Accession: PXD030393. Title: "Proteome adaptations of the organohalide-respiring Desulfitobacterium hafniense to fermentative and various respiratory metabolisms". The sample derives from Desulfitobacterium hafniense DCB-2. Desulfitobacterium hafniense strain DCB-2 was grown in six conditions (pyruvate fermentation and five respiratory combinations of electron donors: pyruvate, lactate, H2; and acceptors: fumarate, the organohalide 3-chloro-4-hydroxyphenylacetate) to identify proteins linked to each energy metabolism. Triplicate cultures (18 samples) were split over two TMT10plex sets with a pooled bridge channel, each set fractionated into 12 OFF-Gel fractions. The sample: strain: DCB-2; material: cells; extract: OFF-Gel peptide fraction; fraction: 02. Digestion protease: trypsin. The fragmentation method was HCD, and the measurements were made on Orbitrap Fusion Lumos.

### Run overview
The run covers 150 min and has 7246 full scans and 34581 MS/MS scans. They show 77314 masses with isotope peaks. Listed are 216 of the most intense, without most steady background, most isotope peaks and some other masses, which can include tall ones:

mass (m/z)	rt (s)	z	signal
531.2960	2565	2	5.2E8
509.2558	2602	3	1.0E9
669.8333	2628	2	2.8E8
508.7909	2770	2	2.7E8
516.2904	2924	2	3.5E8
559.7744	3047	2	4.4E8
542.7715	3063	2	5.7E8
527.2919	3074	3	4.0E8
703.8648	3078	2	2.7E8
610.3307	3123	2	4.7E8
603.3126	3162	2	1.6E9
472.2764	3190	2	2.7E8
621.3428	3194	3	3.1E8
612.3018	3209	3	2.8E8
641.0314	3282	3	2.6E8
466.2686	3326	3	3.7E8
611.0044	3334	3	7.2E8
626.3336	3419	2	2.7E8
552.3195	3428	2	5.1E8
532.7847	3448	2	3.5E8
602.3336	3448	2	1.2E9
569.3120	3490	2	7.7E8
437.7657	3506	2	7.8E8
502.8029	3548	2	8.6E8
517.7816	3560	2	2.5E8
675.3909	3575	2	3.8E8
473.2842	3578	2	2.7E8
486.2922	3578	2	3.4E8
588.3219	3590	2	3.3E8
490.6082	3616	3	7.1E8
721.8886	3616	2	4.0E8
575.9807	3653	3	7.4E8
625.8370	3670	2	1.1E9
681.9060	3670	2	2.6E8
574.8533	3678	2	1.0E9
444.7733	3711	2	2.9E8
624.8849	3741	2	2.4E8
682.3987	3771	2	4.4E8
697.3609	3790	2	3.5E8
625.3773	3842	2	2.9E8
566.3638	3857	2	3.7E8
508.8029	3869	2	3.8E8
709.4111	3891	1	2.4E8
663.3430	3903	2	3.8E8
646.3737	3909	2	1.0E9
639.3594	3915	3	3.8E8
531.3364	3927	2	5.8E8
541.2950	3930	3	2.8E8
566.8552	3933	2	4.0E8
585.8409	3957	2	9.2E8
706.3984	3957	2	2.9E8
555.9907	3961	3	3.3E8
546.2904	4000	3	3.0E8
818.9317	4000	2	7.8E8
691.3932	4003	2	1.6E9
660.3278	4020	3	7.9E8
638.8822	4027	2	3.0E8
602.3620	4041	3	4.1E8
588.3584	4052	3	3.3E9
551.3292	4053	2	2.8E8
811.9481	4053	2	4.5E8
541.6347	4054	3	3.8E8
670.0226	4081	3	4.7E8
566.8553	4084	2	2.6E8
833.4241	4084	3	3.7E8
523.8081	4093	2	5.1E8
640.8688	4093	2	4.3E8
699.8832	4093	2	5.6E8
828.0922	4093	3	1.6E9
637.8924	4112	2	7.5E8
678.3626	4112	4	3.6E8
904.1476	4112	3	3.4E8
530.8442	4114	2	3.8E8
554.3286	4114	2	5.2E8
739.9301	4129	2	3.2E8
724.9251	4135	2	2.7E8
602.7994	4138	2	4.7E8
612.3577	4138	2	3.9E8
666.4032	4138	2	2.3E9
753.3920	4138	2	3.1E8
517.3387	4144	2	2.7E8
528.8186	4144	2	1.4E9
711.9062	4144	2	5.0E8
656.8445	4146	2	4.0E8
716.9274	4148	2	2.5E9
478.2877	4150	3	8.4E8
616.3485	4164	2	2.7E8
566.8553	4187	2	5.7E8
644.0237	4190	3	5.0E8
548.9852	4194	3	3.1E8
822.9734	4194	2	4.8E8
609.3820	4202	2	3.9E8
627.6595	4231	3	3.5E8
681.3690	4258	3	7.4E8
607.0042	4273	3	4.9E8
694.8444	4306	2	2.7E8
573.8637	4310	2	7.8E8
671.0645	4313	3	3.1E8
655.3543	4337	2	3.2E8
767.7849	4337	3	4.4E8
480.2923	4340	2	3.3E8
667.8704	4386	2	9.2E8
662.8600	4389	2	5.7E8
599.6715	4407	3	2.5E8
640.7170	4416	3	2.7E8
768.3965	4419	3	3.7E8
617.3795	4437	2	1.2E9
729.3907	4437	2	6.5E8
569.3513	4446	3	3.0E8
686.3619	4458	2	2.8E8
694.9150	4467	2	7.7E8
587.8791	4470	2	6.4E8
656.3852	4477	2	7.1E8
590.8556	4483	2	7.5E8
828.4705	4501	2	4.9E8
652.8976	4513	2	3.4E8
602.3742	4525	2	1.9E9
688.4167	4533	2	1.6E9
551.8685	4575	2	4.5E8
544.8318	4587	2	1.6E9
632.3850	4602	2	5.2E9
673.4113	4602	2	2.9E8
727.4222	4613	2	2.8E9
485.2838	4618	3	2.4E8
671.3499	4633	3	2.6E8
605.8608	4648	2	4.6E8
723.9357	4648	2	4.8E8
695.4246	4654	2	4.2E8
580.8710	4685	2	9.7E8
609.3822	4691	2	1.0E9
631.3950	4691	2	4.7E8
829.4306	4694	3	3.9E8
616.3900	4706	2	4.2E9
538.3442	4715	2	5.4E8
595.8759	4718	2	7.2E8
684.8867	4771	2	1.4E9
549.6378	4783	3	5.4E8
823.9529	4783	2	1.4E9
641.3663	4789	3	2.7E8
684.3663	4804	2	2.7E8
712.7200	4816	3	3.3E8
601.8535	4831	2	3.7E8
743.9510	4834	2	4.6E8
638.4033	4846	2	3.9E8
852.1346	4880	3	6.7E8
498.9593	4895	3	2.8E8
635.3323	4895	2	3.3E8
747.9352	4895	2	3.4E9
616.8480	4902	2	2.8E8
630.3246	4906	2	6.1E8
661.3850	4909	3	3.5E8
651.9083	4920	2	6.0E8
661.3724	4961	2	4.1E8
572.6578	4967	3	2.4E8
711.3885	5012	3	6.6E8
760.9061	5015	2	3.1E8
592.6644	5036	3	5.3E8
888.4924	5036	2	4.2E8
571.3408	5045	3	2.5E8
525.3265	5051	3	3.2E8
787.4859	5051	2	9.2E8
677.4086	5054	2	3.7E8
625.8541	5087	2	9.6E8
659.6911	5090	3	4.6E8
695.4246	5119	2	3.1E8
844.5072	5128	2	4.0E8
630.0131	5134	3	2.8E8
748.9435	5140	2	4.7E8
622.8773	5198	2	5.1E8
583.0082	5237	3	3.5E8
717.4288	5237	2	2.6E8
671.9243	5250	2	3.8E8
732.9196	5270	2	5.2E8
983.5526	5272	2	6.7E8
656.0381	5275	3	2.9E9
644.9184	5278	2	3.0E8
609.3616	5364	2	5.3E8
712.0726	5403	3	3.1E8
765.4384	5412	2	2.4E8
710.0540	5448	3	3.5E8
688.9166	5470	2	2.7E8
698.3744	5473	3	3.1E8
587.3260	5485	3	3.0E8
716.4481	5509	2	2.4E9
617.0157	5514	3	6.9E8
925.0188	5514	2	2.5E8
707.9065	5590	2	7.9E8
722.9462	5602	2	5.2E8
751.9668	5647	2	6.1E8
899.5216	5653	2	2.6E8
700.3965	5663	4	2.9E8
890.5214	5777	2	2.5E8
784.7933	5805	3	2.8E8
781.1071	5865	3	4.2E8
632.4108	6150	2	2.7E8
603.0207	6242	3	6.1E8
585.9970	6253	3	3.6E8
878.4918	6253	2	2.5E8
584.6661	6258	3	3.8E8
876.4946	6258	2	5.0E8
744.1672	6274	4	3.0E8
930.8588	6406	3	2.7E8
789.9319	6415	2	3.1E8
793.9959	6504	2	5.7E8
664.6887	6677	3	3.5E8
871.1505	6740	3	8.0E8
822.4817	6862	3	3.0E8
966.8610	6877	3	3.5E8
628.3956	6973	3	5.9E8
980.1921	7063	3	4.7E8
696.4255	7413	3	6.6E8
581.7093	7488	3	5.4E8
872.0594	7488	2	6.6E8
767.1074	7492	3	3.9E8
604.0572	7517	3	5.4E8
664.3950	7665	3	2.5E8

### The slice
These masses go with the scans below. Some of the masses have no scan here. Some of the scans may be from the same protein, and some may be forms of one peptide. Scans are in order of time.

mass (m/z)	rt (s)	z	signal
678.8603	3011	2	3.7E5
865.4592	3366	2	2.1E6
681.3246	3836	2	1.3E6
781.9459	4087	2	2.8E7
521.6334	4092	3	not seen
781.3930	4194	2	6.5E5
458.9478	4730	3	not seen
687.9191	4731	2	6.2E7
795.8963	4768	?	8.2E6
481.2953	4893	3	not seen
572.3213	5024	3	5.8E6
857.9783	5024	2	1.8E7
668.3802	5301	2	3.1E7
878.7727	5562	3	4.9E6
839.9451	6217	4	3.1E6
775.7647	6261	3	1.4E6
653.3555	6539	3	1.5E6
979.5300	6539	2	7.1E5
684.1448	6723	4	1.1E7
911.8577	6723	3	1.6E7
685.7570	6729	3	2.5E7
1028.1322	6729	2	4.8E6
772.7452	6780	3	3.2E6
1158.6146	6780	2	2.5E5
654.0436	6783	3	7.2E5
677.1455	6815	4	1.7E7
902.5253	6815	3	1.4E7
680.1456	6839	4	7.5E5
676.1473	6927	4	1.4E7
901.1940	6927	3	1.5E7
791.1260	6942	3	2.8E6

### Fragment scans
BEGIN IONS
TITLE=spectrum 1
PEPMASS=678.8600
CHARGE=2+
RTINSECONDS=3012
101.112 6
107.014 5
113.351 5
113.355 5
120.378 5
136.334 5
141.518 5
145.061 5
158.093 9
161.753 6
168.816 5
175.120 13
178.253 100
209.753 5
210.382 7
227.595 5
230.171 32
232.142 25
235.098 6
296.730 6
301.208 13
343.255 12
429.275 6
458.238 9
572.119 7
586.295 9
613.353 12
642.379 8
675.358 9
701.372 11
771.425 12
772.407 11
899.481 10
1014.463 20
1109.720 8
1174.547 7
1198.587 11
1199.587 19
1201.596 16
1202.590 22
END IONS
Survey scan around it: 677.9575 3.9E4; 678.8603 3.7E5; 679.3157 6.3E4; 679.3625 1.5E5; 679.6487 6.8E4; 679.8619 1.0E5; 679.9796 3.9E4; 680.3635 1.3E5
Candidate sequences:
  [TMT6plex]-IGNQEQPEGR: 99%
Protein: Uncharacterized protein (Dhaf_2184, B8FSK7)
Fragment assignments:
y_1-NH3	158.093
y_1	175.120
tag ion	230.171
y_2	232.142
b_1	343.255
y_4	458.238
y_5	586.295
b_4	642.379
b_5	771.425
b_6	899.481
y_9	1014.463

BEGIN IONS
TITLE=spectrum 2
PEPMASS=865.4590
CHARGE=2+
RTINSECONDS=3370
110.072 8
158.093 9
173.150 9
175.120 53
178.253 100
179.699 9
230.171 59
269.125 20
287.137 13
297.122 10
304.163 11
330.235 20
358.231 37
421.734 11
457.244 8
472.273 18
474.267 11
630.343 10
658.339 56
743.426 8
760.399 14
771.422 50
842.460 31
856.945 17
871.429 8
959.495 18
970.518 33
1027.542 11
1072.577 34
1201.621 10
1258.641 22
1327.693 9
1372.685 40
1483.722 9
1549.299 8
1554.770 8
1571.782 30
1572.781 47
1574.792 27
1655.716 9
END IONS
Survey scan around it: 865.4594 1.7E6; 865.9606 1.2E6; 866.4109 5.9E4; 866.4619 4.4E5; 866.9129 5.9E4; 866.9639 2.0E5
Candidate sequences:
  [TMT6plex]-QNGELAQGQTAVER: 99%
Protein: Uncharacterized protein (Dhaf_2184, B8FSK7)
Fragment assignments:
y_1-NH3	158.093
y_1	175.120
tag ion	230.171
y_2-NH3	287.137
y_2	304.163
a_1	330.235
b_1	358.231
y_4-NH3	457.244
b_2	472.273
y_4	474.267
a_4	630.343
b_4	658.339
a_5	743.426
y_7	760.399
b_5	771.422
b_6	842.460
precursor-NH3^2	856.945
y_8-NH3	871.429
y_9	959.495
b_7	970.518
b_8	1027.542
y_10	1072.577
y_11	1201.621
y_12	1258.641
b_11	1327.693
y_13	1372.685

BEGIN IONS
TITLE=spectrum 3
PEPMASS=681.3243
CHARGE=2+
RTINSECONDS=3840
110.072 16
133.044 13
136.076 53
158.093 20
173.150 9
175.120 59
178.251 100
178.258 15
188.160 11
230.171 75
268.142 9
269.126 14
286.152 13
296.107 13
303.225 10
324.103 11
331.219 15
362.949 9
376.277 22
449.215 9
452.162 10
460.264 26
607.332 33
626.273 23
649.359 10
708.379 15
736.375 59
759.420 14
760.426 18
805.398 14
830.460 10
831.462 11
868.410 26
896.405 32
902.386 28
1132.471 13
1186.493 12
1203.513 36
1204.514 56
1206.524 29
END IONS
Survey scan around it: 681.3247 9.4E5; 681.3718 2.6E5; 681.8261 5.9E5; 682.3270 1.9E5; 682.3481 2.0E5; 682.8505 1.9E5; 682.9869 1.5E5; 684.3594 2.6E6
Candidate sequences:
  [TMT6plex]-TEFEC[Carbamidomethyl]YQR: 90%
Protein: Transcriptional regulator, GntR family (Dhaf_0297, B8G0U5)
Fragment assignments:
immonium C(cam)	133.044
immonium Y	136.076
y_1-NH3	158.093
y_1	175.120
tag ion	230.171
y_2-NH3	286.152
a_1	303.225
b_1	331.219
y_3-NH3	449.215
internal C[Carbamidomethyl]YQ	452.162
b_2	460.264
b_3	607.332
y_4	626.273
a_4	708.379
b_4	736.375
a_5	868.410
b_5	896.405
y_6	902.386

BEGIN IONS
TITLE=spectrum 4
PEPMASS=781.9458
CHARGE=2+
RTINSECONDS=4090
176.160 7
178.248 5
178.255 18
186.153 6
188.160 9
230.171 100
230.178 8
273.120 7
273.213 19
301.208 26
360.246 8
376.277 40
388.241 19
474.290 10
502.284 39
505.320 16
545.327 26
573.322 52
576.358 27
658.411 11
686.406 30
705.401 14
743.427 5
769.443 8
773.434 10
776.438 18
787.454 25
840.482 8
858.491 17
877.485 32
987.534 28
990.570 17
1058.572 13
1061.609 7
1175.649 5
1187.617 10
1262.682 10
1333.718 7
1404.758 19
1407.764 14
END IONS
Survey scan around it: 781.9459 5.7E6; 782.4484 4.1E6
Candidate sequences:
  [TMT6plex]-ASNALTAEAEK[TMT6plex]: 99%
Protein: Methyl-accepting chemotaxis sensory transducer (Dhaf_4543, B8FWP6)
Fragment assignments:
tag ion	230.171
internal SNA	273.120
a_1	273.213
b_1	301.208
a_2	360.246
y_1	376.277
b_2	388.241
a_3	474.290
b_3	502.284
y_2	505.320
a_4	545.327
b_4	573.322
y_3	576.358
a_5	658.411
b_5	686.406
y_4	705.401
b_6-H2O	769.443
precursor-NH3^2	773.434
y_5	776.438
b_6	787.454
b_7-H2O	840.482
b_7	858.491
y_6	877.485
b_8	987.534
y_7	990.570
b_9	1058.572
y_8	1061.609
y_9	1175.649
b_10	1187.617
y_10	1262.682

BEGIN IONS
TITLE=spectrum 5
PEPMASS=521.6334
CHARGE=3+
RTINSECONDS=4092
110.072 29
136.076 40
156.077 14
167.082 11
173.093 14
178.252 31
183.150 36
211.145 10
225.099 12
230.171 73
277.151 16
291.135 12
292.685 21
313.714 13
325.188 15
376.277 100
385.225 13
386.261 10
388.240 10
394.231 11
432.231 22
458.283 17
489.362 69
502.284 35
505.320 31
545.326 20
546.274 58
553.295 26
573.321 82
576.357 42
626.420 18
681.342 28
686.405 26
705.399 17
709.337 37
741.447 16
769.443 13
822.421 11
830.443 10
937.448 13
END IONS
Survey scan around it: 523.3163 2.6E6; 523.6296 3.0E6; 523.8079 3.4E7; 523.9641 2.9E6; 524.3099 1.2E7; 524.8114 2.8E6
Same neutral mass as scan 4, in a different charge state and at about the same time. Shared peaks include that scan's b_2, b_3, b_4, b_5, y_1, y_2, y_3 and y_4.
Candidate sequences:
  [TMT6plex]-ASNALTAEAEK[TMT6plex]: 99%
Protein: Methyl-accepting chemotaxis sensory transducer (Dhaf_4543, B8FWP6)
Fragment assignments:
tag ion	230.171
y_1	376.277
b_2	388.240
b_3	502.284
y_2	505.320
a_4	545.326
b_4	573.321
y_3	576.357
b_5	686.405
y_4	705.399
b_6-H2O	769.443

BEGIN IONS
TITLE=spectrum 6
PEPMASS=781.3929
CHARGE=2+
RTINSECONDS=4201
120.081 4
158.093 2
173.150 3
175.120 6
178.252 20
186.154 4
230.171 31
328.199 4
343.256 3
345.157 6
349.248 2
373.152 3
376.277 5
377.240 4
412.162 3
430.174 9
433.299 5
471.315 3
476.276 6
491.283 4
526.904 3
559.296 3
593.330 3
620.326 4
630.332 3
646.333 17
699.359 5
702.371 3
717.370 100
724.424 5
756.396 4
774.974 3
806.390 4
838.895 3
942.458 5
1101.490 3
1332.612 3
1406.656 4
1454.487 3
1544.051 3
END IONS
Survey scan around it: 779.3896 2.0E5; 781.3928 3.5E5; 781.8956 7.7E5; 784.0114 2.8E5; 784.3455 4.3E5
Candidate sequences:
  [TMT6plex]-FNEGEYC[Carbamidomethyl]GK[TMT6plex]: 90%
Protein: Thioredoxin domain protein (Dhaf_0859, B8FX36)
Fragment assignments:
immonium F	120.081
tag ion	230.171
a_1	349.248
y_1	376.277
b_1	377.240
y_2	433.299
b_2	491.283
y_3	593.330
b_3	620.326
y_4	756.396
b_5	806.390
y_6	942.458

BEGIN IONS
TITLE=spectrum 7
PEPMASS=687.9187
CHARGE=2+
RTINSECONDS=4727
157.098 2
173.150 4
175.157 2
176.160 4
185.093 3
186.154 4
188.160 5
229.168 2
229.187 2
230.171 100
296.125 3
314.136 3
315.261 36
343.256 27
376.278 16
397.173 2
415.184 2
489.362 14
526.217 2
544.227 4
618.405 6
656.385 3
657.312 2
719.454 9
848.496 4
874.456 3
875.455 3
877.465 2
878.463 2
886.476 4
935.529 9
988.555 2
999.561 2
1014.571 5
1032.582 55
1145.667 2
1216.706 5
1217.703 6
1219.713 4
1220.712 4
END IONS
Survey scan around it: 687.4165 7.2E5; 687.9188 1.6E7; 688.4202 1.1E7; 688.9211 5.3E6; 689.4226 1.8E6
Candidate sequences:
  [TMT6plex]-IPSETELK[TMT6plex]: 99%
Protein: FAD:protein FMN transferase (Dhaf_1499, B8FP26)
Fragment assignments:
internal PS-CO	157.098
internal PS	185.093
tag ion	230.171
internal PSE-H2O	296.125
internal PSE	314.136
a_1	315.261
b_1	343.256
y_1	376.278
internal PSET	415.184
y_2	489.362
internal PSETE	544.227
y_3	618.405
b_4	656.385
internal PSETEL	657.312
y_4	719.454
y_5	848.496
b_6	886.476
y_6	935.529
b_7	999.561
y_7-H2O	1014.571
y_7	1032.582

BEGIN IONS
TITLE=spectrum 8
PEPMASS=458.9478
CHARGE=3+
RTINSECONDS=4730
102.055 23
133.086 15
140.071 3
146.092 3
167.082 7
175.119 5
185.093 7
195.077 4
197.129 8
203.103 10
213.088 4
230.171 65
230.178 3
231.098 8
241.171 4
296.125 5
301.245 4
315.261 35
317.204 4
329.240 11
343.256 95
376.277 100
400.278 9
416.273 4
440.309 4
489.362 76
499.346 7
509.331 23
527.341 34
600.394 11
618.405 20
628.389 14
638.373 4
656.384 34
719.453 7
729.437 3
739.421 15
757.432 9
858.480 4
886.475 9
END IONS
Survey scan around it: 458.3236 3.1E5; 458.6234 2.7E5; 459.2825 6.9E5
Same neutral mass as scan 7, at another charge and at about the same time. Shared peaks include scan 7's b_1, b_4, b_6, y_1, y_2, y_3 and y_4.
Candidate sequences:
  [TMT6plex]-IPSETELK[TMT6plex]: 99%
Protein: FAD:protein FMN transferase (Dhaf_1499, B8FP26)
Fragment assignments:
immonium E	102.055
internal PS-H2O	167.082
internal PS	185.093
internal ET-CO	203.103
internal ET-H2O	213.088
tag ion	230.171
internal ET	231.098
a_1	315.261
b_1	343.256
y_1	376.277
b_2	440.309
y_2	489.362
a_3	499.346
b_3-H2O	509.331
b_3	527.341
y_3-H2O	600.394
y_3	618.405
a_4	628.389
b_4-H2O	638.373
b_4	656.384
y_4	719.453
a_5	729.437
b_5-H2O	739.421
b_5	757.432
a_6	858.480
b_6	886.475

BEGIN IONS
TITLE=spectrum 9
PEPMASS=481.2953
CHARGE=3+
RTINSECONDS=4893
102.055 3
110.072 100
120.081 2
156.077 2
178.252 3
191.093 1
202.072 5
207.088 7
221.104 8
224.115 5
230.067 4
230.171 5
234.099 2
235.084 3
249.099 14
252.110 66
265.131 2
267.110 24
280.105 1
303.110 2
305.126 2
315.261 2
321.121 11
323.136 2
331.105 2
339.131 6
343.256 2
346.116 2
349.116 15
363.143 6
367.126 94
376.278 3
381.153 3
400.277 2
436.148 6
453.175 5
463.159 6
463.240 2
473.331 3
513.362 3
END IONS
Candidate sequences:
  [TMT6plex]-GLLPEETPK[TMT6plex]: 90%
Protein: Uncharacterized protein (Dhaf_2184, B8FSK7)
Fragment assignments:
immonium E	102.055
tag ion	230.171
y_1	376.278
b_2	400.277
y_2	473.331
b_3	513.362

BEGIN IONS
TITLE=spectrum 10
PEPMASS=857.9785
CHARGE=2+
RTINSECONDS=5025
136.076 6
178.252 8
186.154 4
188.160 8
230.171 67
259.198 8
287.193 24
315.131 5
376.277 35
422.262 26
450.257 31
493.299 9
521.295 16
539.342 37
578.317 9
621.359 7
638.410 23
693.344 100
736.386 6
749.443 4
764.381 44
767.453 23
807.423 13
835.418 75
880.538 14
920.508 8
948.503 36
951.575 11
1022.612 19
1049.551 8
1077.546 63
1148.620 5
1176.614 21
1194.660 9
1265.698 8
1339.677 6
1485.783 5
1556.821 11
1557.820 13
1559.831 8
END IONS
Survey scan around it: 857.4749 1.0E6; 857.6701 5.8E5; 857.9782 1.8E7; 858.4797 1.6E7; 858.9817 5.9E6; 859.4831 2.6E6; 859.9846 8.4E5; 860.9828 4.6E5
Candidate sequences:
  [TMT6plex]-GYAGDAAIEVYK[TMT6plex]: 99%
Protein: FAD:protein FMN transferase (Dhaf_1499, B8FP26)
Fragment assignments:
immonium Y	136.076
tag ion	230.171
a_1	259.198
b_1	287.193
internal AGDA	315.131
y_1	376.277
a_2	422.262
b_2	450.257
a_3	493.299
b_3	521.295
y_2	539.342
b_4	578.317
y_3	638.410
b_5	693.344
a_6	736.386
y_4-H2O	749.443
b_6	764.381
y_4	767.453
a_7	807.423
b_7	835.418
y_5	880.538
a_8	920.508
b_8	948.503
y_6	951.575
y_7	1022.612
a_9	1049.551
b_9	1077.546
a_10	1148.620
b_10	1176.614
y_9	1194.660
y_10	1265.698
b_11	1339.677

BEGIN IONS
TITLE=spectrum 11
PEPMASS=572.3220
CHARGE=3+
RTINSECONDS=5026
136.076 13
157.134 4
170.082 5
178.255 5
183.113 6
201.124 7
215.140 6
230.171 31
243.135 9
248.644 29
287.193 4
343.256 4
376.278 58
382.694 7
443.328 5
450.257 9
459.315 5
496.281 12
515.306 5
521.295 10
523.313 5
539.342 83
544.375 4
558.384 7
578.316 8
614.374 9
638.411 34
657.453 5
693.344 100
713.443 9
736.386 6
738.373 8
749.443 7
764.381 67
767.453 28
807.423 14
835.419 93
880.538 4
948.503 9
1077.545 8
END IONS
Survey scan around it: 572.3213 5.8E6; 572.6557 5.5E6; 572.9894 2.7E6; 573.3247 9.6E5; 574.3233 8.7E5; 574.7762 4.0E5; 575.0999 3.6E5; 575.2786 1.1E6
The same neutral mass as scan 10, at another charge and at about the same time. The peaks in common include that scan's b_7, b_8, b_9, y_1, y_2, y_3, y_4 and y_5.
Candidate sequences:
  [TMT6plex]-GYAGDAAIEVYK[TMT6plex]: 99%
Protein: FAD:protein FMN transferase (Dhaf_1499, B8FP26)
Fragment assignments:
immonium Y	136.076
internal IE-CO	215.140
tag ion	230.171
internal IE	243.135
b_1	287.193
y_1	376.278
b_2	450.257
b_3	521.295
y_2	539.342
b_4	578.316
y_3	638.411
b_5	693.344
a_6	736.386
y_4-H2O	749.443
b_6	764.381
y_4	767.453
a_7	807.423
b_7	835.419
y_5	880.538
b_8	948.503
b_9	1077.545

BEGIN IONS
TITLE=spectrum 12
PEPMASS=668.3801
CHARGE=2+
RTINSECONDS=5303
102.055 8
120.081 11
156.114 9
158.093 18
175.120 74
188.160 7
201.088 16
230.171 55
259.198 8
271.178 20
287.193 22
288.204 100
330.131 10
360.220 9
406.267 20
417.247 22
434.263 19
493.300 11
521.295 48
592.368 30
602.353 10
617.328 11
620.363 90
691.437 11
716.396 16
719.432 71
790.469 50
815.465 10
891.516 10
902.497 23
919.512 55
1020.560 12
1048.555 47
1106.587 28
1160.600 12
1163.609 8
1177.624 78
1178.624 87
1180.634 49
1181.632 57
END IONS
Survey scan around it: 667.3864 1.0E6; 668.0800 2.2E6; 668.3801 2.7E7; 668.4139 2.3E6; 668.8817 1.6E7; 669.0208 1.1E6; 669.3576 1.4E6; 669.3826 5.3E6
Candidate sequences:
  [TMT6plex]-GFSVVAEEIR: 99%
Protein: Methyl-accepting chemotaxis sensory transducer (Dhaf_4543, B8FWP6)
Fragment assignments:
immonium E	102.055
immonium F	120.081
y_1-NH3	158.093
y_1	175.120
internal AE	201.088
tag ion	230.171
a_1	259.198
y_2-NH3	271.178
b_1	287.193
y_2	288.204
internal AEE	330.131
a_2	406.267
y_3	417.247
b_2	434.263
a_3	493.300
b_3	521.295
a_4	592.368
b_4-H2O	602.353
y_5	617.328
b_4	620.363
a_5	691.437
y_6	716.396
b_5	719.432
b_6	790.469
y_7	815.465
a_7	891.516
y_8	902.497
b_7	919.512
a_8	1020.560
b_8	1048.555

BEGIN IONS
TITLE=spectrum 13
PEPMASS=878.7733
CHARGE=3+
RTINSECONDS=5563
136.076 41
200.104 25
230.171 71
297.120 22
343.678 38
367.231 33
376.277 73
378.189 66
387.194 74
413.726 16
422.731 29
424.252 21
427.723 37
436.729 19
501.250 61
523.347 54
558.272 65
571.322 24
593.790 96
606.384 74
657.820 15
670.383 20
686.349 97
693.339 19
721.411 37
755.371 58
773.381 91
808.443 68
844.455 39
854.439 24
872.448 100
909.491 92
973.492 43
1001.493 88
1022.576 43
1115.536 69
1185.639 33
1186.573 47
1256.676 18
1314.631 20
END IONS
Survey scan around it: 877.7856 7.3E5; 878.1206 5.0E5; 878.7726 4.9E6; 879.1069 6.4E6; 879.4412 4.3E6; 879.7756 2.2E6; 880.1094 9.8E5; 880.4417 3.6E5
Candidate sequences:
  [TMT6plex]-HGFDSVENAQAYLTSDM[Oxidation]FK[TMT6plex]: 90%
  [TMT6plex]-HGFDSVENAQAYLSTDM[Oxidation]FK[TMT6plex]: 10%
The order of two neighbouring residues is in doubt.
Protein: DUF1330 domain-containing protein (Dhaf_0517, B8FUT8)
Fragment assignments (best match):
immonium Y	136.076
internal AQ	200.104
tag ion	230.171
b_4^2	343.678
b_1	367.231
y_1	376.277
b_5-H2O^2	378.189
b_5^2	387.194
b_2	424.252
b_6-H2O^2	427.723
b_6^2	436.729
b_7^2	501.250
y_2	523.347
b_8^2	558.272
b_3	571.322
b_9^2	593.790
y_3-CH4SO	606.384
b_10^2	657.820
y_3	670.383
b_4	686.349
b_11^2	693.339
y_4-CH4SO	721.411
b_5-H2O	755.371
b_5	773.381
y_5-CH4SO	808.443
a_6	844.455
b_6-H2O	854.439
b_6	872.448
y_6-CH4SO	909.491
y_6	973.492
b_7	1001.493
y_7-CH4SO	1022.576
b_8	1115.536
y_8-CH4SO	1185.639
b_9	1186.573
y_9-CH4SO	1256.676
b_10	1314.631

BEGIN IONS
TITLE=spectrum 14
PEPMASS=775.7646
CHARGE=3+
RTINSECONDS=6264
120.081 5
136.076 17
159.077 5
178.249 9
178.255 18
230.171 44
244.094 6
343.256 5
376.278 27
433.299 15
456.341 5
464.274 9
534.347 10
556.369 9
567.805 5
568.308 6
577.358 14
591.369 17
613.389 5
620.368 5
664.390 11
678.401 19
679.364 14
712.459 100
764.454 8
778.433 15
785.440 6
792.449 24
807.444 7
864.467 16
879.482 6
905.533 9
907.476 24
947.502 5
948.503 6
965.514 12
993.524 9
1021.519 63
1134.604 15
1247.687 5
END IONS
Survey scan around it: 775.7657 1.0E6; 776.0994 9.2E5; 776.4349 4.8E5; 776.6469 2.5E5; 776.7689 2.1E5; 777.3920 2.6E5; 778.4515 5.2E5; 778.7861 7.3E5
Candidate sequences:
  [TMT6plex]-FSLSNENILLTGESGTGK[TMT6plex]: 99%
Protein: PAS modulated sigma54 specific transcriptional regulator, Fis family (Dhaf_2509, B8FUC3)
Fragment assignments:
immonium F	120.081
internal TG	159.077
tag ion	230.171
internal NE	244.094
y_1	376.278
y_2	433.299
b_2	464.274
y_3	534.347
b_3	577.358
y_4	591.369
b_4	664.390
y_5	678.401
b_5	778.433
y_6	807.444
y_7	864.467
a_6	879.482
b_6	907.476
y_8-H2O	947.502
y_8	965.514
a_7	993.524
b_7	1021.519
b_8	1134.604
b_9	1247.687

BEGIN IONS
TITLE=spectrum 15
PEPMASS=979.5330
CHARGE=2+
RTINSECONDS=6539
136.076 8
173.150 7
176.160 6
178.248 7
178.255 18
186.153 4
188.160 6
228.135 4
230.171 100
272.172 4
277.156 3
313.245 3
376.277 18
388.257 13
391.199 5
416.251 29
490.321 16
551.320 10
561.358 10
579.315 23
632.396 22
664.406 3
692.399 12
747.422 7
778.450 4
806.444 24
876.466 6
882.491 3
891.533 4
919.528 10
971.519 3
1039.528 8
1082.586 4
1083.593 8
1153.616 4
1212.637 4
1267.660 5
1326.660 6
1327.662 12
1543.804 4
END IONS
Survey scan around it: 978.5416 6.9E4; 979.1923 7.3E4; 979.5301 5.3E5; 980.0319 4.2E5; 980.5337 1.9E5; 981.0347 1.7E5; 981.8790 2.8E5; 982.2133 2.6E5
Candidate sequences:
  [TMT6plex]-WYLNLYEDAANK[TMT6plex]: 99%
Protein: Uncharacterized protein (Dhaf_2184, B8FSK7)
Fragment assignments:
immonium Y	136.076
internal LN	228.135
tag ion	230.171
internal YL	277.156
y_1	376.277
a_1	388.257
internal YLN	391.199
b_1	416.251
y_2	490.321
a_2	551.320
y_3	561.358
b_2	579.315
y_4	632.396
a_3	664.406
b_3	692.399
y_5	747.422
a_4	778.450
b_4	806.444
y_6	876.466
a_5	891.533
b_5	919.528
y_7	1039.528
b_6	1082.586
b_8	1326.660

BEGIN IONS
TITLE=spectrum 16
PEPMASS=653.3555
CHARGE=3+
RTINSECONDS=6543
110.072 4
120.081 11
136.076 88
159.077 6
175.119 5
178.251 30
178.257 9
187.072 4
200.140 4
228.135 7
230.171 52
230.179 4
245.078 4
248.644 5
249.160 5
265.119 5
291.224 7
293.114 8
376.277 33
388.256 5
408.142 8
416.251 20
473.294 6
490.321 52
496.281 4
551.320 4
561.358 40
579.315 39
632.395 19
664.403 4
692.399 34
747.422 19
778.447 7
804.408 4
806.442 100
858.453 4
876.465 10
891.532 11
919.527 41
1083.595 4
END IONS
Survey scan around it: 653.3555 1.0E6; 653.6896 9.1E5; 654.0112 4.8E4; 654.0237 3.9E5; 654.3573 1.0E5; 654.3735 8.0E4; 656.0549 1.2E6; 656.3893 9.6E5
The same neutral mass as scan 15, in a different charge state and at about the same time. The peaks in common include that scan's b_4, b_5, y_1, y_2, y_3, y_4, y_5 and y_6.
Candidate sequences:
  [TMT6plex]-WYLNLYEDAANK[TMT6plex]: 99%
Protein: Uncharacterized protein (Dhaf_2184, B8FSK7)
Fragment assignments:
immonium Y	136.076
internal DA-CO	159.077
internal DA	187.072
internal LN-CO	200.140
internal LN	228.135
tag ion	230.171
internal ED	245.078
internal YE-CO	265.119
internal YE	293.114
y_1	376.277
a_1	388.256
internal YED	408.142
b_1	416.251
y_2-NH3	473.294
y_2	490.321
a_2	551.320
y_3	561.358
b_2	579.315
y_4	632.395
a_3	664.403
b_3	692.399
y_5	747.422
a_4	778.447
b_4	806.442
y_6-H2O	858.453
y_6	876.465
a_5	891.532
b_5	919.527

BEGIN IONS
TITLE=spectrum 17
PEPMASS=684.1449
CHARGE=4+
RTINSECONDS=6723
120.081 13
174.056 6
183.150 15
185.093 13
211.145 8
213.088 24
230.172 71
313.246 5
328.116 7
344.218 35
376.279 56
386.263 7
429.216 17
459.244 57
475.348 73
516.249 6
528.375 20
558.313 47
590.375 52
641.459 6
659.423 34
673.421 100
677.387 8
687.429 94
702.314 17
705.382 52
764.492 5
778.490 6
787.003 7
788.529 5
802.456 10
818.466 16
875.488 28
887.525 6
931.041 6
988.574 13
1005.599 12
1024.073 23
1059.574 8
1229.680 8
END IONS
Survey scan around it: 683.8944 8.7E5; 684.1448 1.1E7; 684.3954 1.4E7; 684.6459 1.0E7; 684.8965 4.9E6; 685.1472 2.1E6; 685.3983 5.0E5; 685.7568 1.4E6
Candidate sequences:
  [TMT6plex]-NDVFLGLK[TMT6plex]PLW[Dioxidation]SADPDVK[TMT6plex]: 90%
Protein: DUF1330 domain-containing protein (Dhaf_0517, B8FUT8)
Fragment assignments:
immonium F	120.081
internal PL-CO	183.150
internal DP-CO	185.093
internal PL	211.145
internal DP	213.088
tag ion	230.172
internal DPD	328.116
b_1	344.218
y_1	376.279
internal PLW[Dioxidation]	429.216
b_2	459.244
y_2	475.348
internal PLW[Dioxidation]S	516.249
internal GLK[TMT6plex]	528.375
b_3	558.313
y_3	590.375
internal LGLK[TMT6plex]	641.459
b_8^2	673.421
a_4	677.387
y_4	687.429
internal PLW[Dioxidation]SAD	702.314
b_4	705.382
b_10^2	778.490
y_5	802.456
b_5	818.466
b_6	875.488
b_11^2	887.525
b_12^2	931.041
b_7	988.574
b_14^2	1024.073

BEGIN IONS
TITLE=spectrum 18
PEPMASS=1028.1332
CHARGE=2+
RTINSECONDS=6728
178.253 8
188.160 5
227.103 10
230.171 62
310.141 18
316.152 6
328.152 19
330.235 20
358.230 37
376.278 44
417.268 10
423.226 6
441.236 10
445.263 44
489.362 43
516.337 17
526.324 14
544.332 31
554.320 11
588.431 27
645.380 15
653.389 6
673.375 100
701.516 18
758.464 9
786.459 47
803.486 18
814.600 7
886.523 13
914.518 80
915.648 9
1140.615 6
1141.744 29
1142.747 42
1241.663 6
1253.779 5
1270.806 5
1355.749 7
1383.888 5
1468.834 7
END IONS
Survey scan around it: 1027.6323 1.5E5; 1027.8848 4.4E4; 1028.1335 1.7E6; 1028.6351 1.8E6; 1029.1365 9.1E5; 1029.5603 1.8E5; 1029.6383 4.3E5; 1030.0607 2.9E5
Candidate sequences:
  [TMT6plex]-QSVELQPETLLVLK[TMT6plex]: 99%
Protein: FAD:protein FMN transferase (Dhaf_1499, B8FP26)
Fragment assignments:
internal PE	227.103
tag ion	230.171
internal PET-H2O	310.141
internal SVE	316.152
internal PET	328.152
a_1	330.235
b_1	358.230
y_1	376.278
a_2	417.268
internal PETL	441.236
b_2	445.263
y_2	489.362
a_3	516.337
b_3-H2O	526.324
b_3	544.332
internal PETLL	554.320
y_3	588.431
a_4	645.380
internal PETLLV	653.389
b_4	673.375
y_4	701.516
a_5	758.464
b_5	786.459
y_5	814.600
a_6	886.523
b_6	914.518
y_6	915.648
b_8	1140.615
y_8	1141.744
b_9	1241.663

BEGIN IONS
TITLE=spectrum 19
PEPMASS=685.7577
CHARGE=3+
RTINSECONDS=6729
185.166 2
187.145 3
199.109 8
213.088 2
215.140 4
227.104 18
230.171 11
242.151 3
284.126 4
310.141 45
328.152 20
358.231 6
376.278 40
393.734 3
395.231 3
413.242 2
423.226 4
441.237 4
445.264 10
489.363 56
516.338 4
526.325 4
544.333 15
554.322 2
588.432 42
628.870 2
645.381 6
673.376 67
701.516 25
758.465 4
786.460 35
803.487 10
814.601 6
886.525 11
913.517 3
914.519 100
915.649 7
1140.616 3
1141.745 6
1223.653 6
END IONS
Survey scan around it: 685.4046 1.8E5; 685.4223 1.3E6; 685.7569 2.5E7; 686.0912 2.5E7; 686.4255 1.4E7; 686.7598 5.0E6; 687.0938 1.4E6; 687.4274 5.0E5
Same neutral mass as scan 18, at another charge and at about the same time. The peaks in common include scan 18's b_8, y_1, y_2, y_3, y_4, y_5, y_6 and y_8.
Candidate sequences:
  [TMT6plex]-QSVELQPETLLVLK[TMT6plex]: 99%
Protein: FAD:protein FMN transferase (Dhaf_1499, B8FP26)
Fragment assignments:
internal TL-CO	187.145
internal PE-CO	199.109
internal TL	215.140
internal PE	227.104
tag ion	230.171
internal LQ	242.151
internal PET-H2O	310.141
internal PET	328.152
b_1	358.231
y_1	376.278
internal PETL	441.237
b_2	445.264
y_2	489.363
a_3	516.338
b_3-H2O	526.325
b_3	544.333
internal PETLL	554.322
y_3	588.432
a_4	645.381
b_4	673.376
y_4	701.516
a_5	758.465
b_5	786.460
y_5	814.601
a_6	886.525
b_6	914.519
y_6	915.649
b_8	1140.616
y_8	1141.745
b_9-H2O	1223.653

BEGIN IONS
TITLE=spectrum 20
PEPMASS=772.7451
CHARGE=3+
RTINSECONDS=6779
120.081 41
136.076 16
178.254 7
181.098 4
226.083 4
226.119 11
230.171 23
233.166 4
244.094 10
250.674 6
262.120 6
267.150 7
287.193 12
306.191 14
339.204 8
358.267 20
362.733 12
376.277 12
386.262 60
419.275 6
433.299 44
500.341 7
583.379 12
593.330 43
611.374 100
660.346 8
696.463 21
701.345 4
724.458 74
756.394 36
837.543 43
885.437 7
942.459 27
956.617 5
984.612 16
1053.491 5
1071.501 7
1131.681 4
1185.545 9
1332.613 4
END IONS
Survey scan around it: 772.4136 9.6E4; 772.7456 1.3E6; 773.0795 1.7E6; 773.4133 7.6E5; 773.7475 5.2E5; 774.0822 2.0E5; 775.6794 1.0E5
Compared with scan 6, the neutral mass is about 754.44 Da heavier. Shared peaks include that scan's y_1, y_2, y_3, y_4 and y_6. Shifted by that mass: that scan's b_1 to 1131.681 (b_8 here).
Candidate sequences:
  [TMT6plex]-GVPQILFFNEGEYC[Carbamidomethyl]GK[TMT6plex]: 99%
Protein: Thioredoxin domain protein (Dhaf_0859, B8FX36)
Fragment assignments:
immonium F	120.081
immonium Y	136.076
internal NE-H2O	226.083
internal PQ	226.119
tag ion	230.171
internal NE	244.094
internal FN	262.120
b_1	287.193
internal PQI	339.204
a_2	358.267
y_1	376.277
b_2	386.262
y_2	433.299
a_4	583.379
y_3	593.330
b_4	611.374
a_5	696.463
b_5	724.458
y_4	756.394
b_6	837.543
y_5	885.437
y_6	942.459
a_7	956.617
b_7	984.612
y_7-H2O	1053.491
y_7	1071.501
b_8	1131.681
y_8	1185.545
y_9	1332.613

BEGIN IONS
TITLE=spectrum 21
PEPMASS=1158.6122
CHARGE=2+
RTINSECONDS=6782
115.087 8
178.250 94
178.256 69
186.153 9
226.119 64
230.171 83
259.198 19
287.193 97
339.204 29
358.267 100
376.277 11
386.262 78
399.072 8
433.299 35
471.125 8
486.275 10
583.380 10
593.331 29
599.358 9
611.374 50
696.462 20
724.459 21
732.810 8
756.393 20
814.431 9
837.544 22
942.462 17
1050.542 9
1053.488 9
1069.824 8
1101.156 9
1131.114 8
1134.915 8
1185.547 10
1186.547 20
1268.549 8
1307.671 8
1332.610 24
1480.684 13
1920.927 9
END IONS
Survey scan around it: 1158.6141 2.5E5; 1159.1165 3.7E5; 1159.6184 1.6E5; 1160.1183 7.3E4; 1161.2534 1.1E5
The same neutral mass as scan 20, at another charge and at about the same time. Shared peaks include scan 20's b_6, y_1, y_2, y_3, y_4, y_6, y_8 and y_9.
Candidate sequences:
  [TMT6plex]-GVPQILFFNEGEYC[Carbamidomethyl]GK[TMT6plex]: 99%
Protein: Thioredoxin domain protein (Dhaf_0859, B8FX36)
Fragment assignments:
internal PQ	226.119
tag ion	230.171
a_1	259.198
b_1	287.193
internal PQI	339.204
a_2	358.267
y_1	376.277
b_2	386.262
y_2	433.299
a_4	583.380
y_3	593.331
internal PQILF	599.358
b_4	611.374
a_5	696.462
b_5	724.459
y_4	756.393
b_6	837.544
y_6	942.462
y_7-H2O	1053.488
y_8	1185.547
y_9	1332.610

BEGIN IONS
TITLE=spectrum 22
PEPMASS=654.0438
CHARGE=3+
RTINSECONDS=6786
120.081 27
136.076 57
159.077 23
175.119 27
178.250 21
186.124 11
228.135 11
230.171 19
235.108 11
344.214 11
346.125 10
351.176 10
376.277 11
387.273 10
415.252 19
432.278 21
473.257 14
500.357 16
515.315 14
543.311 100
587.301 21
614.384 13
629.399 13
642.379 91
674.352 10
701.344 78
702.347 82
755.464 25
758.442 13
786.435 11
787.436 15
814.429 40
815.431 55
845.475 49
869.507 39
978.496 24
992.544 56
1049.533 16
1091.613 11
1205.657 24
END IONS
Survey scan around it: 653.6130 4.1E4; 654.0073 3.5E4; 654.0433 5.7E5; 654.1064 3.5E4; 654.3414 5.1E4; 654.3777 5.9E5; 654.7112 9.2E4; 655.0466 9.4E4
Candidate sequences:
  [TMT6plex]-NAQVINVFSEEILVR: 99%
Protein: Adenine deaminase (ade, B8FPU4)
Fragment assignments:
immonium F	120.081
y_1	175.119
internal QV	228.135
tag ion	230.171
internal FS	235.108
b_1	344.214
internal SEE	346.125
y_3	387.273
b_2	415.252
y_4	500.357
a_3	515.315
b_3	543.311
a_4	614.384
y_5	629.399
b_4	642.379
b_5	755.464
y_6	758.442
y_7	845.475
b_6	869.507
y_8	992.544
y_9	1091.613
y_10	1205.657

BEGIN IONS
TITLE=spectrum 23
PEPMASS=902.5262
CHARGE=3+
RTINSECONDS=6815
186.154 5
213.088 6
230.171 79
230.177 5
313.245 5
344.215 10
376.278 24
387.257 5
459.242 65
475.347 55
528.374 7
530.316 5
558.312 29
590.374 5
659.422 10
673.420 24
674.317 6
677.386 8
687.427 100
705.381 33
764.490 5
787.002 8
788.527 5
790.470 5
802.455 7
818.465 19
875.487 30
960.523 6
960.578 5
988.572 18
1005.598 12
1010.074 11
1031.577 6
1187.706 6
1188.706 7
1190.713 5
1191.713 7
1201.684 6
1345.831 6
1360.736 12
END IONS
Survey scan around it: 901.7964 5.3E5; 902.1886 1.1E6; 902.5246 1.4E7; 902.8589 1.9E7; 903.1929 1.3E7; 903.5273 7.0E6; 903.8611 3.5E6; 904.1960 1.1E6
Compared with scan 17, this peptide measures about 27.99 Da lighter. Recurring here: scan 17's b_6, b_7, b_8^2, y_1, y_2, y_3, y_4 and y_5. Moved by the same mass, divided by the ion's charge: scan 17's b_14^2 to 1010.074.
Candidate sequences:
  [TMT6plex]-NDVFLGLK[TMT6plex]PLW[Trp->Kynurenin]SADPDVK[TMT6plex]: 85%
Protein: DUF1330 domain-containing protein (Dhaf_0517, B8FUT8)
Fragment assignments:
internal DP	213.088
tag ion	230.171
b_1	344.215
y_1	376.278
b_2	459.242
y_2	475.347
internal GLK[TMT6plex]	528.374
a_3	530.316
b_3	558.312
y_3	590.374
b_8^2	673.420
internal PLW[Trp->Kynurenin]SAD	674.317
a_4	677.386
y_4	687.427
b_4	705.381
a_5	790.470
y_5	802.455
b_5	818.465
b_6	875.487
y_7	960.523
a_7	960.578
b_7	988.572
b_14^2	1010.074
b_8	1345.831
y_10	1360.736

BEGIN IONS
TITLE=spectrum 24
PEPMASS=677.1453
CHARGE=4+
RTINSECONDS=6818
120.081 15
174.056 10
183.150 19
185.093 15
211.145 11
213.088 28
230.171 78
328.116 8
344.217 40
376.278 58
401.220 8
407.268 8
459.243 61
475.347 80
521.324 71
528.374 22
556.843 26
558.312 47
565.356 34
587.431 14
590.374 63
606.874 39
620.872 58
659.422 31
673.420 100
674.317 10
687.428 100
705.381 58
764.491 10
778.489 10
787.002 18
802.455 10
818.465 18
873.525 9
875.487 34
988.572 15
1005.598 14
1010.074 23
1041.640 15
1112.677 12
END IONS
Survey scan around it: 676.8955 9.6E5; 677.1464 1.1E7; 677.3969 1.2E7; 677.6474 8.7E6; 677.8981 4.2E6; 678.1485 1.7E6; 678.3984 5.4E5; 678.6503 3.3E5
Same neutral mass as scan 23, in a different charge state and at about the same time. Shared peaks include that scan's b_7, b_8^2, b_14^2, y_1, y_2, y_3, y_4 and y_5.
Candidate sequences:
  [TMT6plex]-NDVFLGLK[TMT6plex]PLW[Trp->Kynurenin]SADPDVK[TMT6plex]: 90%
Protein: DUF1330 domain-containing protein (Dhaf_0517, B8FUT8)
Fragment assignments:
immonium F	120.081
internal PL-CO	183.150
internal DP-CO	185.093
internal PL	211.145
internal DP	213.088
tag ion	230.171
internal DPD	328.116
b_1	344.217
y_1	376.278
internal PLW[Trp->Kynurenin]	401.220
b_2	459.243
y_2	475.347
internal GLK[TMT6plex]	528.374
b_3	558.312
y_3	590.374
b_8^2	673.420
internal PLW[Trp->Kynurenin]SAD	674.317
y_4	687.428
b_4	705.381
b_10^2	778.489
y_5	802.455
b_5	818.465
b_11^2	873.525
b_6	875.487
b_7	988.572
b_14^2	1010.074

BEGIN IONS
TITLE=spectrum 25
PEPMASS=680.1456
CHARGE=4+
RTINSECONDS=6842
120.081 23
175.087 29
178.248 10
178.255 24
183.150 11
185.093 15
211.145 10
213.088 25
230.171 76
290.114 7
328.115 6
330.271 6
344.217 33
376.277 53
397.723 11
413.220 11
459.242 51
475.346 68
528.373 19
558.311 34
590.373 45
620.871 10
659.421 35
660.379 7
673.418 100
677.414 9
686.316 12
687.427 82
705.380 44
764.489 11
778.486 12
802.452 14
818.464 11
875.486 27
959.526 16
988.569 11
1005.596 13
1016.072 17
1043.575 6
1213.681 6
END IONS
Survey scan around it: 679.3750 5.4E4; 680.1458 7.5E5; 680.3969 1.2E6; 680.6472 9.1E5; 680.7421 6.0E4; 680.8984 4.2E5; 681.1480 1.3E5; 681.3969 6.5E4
Relative to scan 23, this peptide measures about 12.00 Da heavier. Shared peaks include that scan's b_6, b_7, b_8^2, y_1, y_2, y_3, y_4 and y_5. Shifted by that mass, divided by the ion's charge: scan 23's b_14^2 to 1016.072.
Candidate sequences:
  [TMT6plex]-NDVFLGLK[TMT6plex]PLW[Oxidation]SADPDVK[TMT6plex]: 65%
  [TMT6plex]-NDVFLGLK[TMT6plex]P[Oxidation]LWSADPDVK[TMT6plex]: 5%
These differ only in where the modification sits.
Protein: DUF1330 domain-containing protein (Dhaf_0517, B8FUT8), if the peptide is right
Fragment assignments (best match):
immonium F	120.081
internal PL-CO	183.150
internal DP-CO	185.093
internal PL	211.145
internal DP	213.088
tag ion	230.171
internal W[Oxidation]S	290.114
internal DPD	328.115
b_1	344.217
y_1	376.277
internal PLW[Oxidation]	413.220
b_2	459.242
y_2	475.346
internal GLK[TMT6plex]	528.373
b_3	558.311
y_3	590.373
b_8^2	673.418
internal PLW[Oxidation]SAD	686.316
y_4	687.427
b_4	705.380
b_10^2	778.486
y_5	802.452
b_5	818.464
b_6	875.486
b_7	988.569
b_14^2	1016.072

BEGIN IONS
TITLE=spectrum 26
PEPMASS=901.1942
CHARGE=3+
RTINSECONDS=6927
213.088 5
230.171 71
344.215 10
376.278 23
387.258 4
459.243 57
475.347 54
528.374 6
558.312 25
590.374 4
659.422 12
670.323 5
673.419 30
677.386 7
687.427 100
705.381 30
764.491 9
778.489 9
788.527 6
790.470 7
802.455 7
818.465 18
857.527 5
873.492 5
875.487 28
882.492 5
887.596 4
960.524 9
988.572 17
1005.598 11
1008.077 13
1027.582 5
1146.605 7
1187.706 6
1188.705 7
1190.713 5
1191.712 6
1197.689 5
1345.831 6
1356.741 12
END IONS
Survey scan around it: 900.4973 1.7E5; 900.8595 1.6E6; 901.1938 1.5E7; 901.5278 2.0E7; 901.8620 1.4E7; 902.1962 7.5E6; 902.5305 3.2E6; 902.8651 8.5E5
Against scan 24, this peptide measures about 3.99 Da lighter. Recurring here: scan 24's b_7, b_8^2, b_10^2, y_1, y_2, y_3, y_4 and y_5. Shifted by that mass, divided by the ion's charge: that scan's b_14^2 to 1008.077.
Candidate sequences:
  [TMT6plex]-NDVFLGLK[TMT6plex]PLWSADPDVK[TMT6plex]: 99%
Protein: DUF1330 domain-containing protein (Dhaf_0517, B8FUT8)
Fragment assignments:
internal DP	213.088
tag ion	230.171
b_1	344.215
y_1	376.278
b_2	459.243
y_2	475.347
internal GLK[TMT6plex]	528.374
b_3	558.312
y_3	590.374
internal PLWSAD	670.323
b_8^2	673.419
a_4	677.386
y_4	687.427
b_4	705.381
b_10^2	778.489
a_5	790.470
y_5	802.455
b_5	818.465
y_6	873.492
b_6	875.487
y_7	960.524
b_7	988.572
b_14^2	1008.077
y_8	1146.605
b_8	1345.831
y_10	1356.741

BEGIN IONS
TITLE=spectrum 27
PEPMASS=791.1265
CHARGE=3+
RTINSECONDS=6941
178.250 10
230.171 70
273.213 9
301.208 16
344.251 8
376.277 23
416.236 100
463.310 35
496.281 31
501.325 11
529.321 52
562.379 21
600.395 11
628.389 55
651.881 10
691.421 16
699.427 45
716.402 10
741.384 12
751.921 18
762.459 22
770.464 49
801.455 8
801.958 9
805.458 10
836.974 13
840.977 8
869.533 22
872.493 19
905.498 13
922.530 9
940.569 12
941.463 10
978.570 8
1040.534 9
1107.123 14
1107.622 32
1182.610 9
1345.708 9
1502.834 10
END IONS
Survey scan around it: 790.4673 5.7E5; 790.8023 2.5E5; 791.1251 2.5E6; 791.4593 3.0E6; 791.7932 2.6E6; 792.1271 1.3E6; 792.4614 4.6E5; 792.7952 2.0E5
Candidate sequences:
  [TMT6plex]-AEIVGAEEVEGRQSVIVK[TMT6plex]: 35%
Protein: Prokaryotic membrane lipoprotein lipid attachment site profile (DSY2045, Q24VV8), if the peptide is right
Fragment assignments:
tag ion	230.171
a_1	273.213
b_1	301.208
y_4^2	344.251
y_1	376.277
b_5	699.427
b_6	770.464
y_12^2	801.455
y_12^2 isotope	801.958
y_13^2	836.974

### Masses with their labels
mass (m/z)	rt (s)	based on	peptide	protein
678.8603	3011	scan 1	[TMT6plex]-IGNQEQPEGR	Uncharacterized protein (B8FSK7)
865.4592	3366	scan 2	[TMT6plex]-QNGELAQGQTAVER	Uncharacterized protein (B8FSK7)
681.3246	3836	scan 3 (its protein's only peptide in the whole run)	[TMT6plex]-TEFEC[Carbamidomethyl]YQR	Transcriptional regulator, GntR family (B8G0U5) (rests on one peptide)
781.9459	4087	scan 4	[TMT6plex]-ASNALTAEAEK[TMT6plex]	Methyl-accepting chemotaxis sensory transducer (B8FWP6)
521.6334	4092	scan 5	[TMT6plex]-ASNALTAEAEK[TMT6plex]	Methyl-accepting chemotaxis sensory transducer (B8FWP6)
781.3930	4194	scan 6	[TMT6plex]-FNEGEYC[Carbamidomethyl]GK[TMT6plex]	Thioredoxin domain protein (B8FX36)
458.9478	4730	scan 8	[TMT6plex]-IPSETELK[TMT6plex]	FAD:protein FMN transferase (B8FP26)
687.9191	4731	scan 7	[TMT6plex]-IPSETELK[TMT6plex]	FAD:protein FMN transferase (B8FP26)
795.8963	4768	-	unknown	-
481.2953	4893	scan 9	[TMT6plex]-GLLPEETPK[TMT6plex]	Uncharacterized protein (B8FSK7)
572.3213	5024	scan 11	[TMT6plex]-GYAGDAAIEVYK[TMT6plex]	FAD:protein FMN transferase (B8FP26)
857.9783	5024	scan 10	[TMT6plex]-GYAGDAAIEVYK[TMT6plex]	FAD:protein FMN transferase (B8FP26)
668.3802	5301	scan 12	[TMT6plex]-GFSVVAEEIR	Methyl-accepting chemotaxis sensory transducer (B8FWP6)
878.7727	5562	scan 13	[TMT6plex]-HGFDSVENAQAYLTSDM[Oxidation]FK[TMT6plex]	DUF1330 domain-containing protein (B8FUT8)
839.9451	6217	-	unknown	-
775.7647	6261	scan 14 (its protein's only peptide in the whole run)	[TMT6plex]-FSLSNENILLTGESGTGK[TMT6plex]	PAS modulated sigma54 specific transcriptional regulator, Fis family (B8FUC3) (rests on one peptide)
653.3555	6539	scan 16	[TMT6plex]-WYLNLYEDAANK[TMT6plex]	Uncharacterized protein (B8FSK7)
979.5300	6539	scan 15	[TMT6plex]-WYLNLYEDAANK[TMT6plex]	Uncharacterized protein (B8FSK7)
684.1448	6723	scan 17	[TMT6plex]-NDVFLGLK[TMT6plex]PLW[Dioxidation]SADPDVK[TMT6plex]	DUF1330 domain-containing protein (B8FUT8)
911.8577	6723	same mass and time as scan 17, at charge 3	[TMT6plex]-NDVFLGLK[TMT6plex]PLW[Dioxidation]SADPDVK[TMT6plex]	DUF1330 domain-containing protein (B8FUT8)
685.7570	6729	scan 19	[TMT6plex]-QSVELQPETLLVLK[TMT6plex]	FAD:protein FMN transferase (B8FP26)
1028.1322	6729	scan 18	[TMT6plex]-QSVELQPETLLVLK[TMT6plex]	FAD:protein FMN transferase (B8FP26)
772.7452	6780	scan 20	[TMT6plex]-GVPQILFFNEGEYC[Carbamidomethyl]GK[TMT6plex]	Thioredoxin domain protein (B8FX36)
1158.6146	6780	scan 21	[TMT6plex]-GVPQILFFNEGEYC[Carbamidomethyl]GK[TMT6plex]	Thioredoxin domain protein (B8FX36)
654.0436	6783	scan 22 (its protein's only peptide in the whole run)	[TMT6plex]-NAQVINVFSEEILVR	ade (rests on one peptide)
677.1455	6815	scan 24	[TMT6plex]-NDVFLGLK[TMT6plex]PLW[Trp->Kynurenin]SADPDVK[TMT6plex]	DUF1330 domain-containing protein (B8FUT8)
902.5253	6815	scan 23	[TMT6plex]-NDVFLGLK[TMT6plex]PLW[Trp->Kynurenin]SADPDVK[TMT6plex]	DUF1330 domain-containing protein (B8FUT8)
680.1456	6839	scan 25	[TMT6plex]-NDVFLGLK[TMT6plex]PLW[Oxidation]SADPDVK[TMT6plex] (uncertain)	DUF1330 domain-containing protein (B8FUT8), if the peptide is right
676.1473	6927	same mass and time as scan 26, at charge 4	[TMT6plex]-NDVFLGLK[TMT6plex]PLWSADPDVK[TMT6plex]	DUF1330 domain-containing protein (B8FUT8)
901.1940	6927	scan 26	[TMT6plex]-NDVFLGLK[TMT6plex]PLWSADPDVK[TMT6plex]	DUF1330 domain-containing protein (B8FUT8)
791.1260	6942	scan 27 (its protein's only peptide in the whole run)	[TMT6plex]-AEIVGAEEVEGRQSVIVK[TMT6plex] (only a guess)	Prokaryotic membrane lipoprotein lipid attachment site profile (Q24VV8), if the peptide is right (rests on one peptide)

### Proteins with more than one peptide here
- Scans 1, 2, 9, 15 and 16: 4 peptides of Uncharacterized protein (Dhaf_2184, B8FSK7). These scans cover residues 140-149, 386-394, 462-475 and 645-656 of its 709 residues.
- Scans 4, 5 and 12: 2 peptides of Methyl-accepting chemotaxis sensory transducer (Dhaf_4543, B8FWP6). These scans cover residues 32-42 and 513-522 of its 663 residues.
- Scans 6, 20 and 21: 2 peptides of Thioredoxin domain protein (Dhaf_0859, B8FX36). These scans cover residues 73-88 of its 107 residues.
- Scans 7, 8, 10, 11, 18 and 19: 3 peptides of FAD:protein FMN transferase (Dhaf_1499, B8FP26). These scans cover residues 121-134, 167-174 and 209-220 of its 380 residues.
- Scans 13, 17, 23, 24 and 26: 2 peptides of DUF1330 domain-containing protein (Dhaf_0517, B8FUT8). These scans cover residues 55-91 of its 96 residues. Scan 25 may belong here too.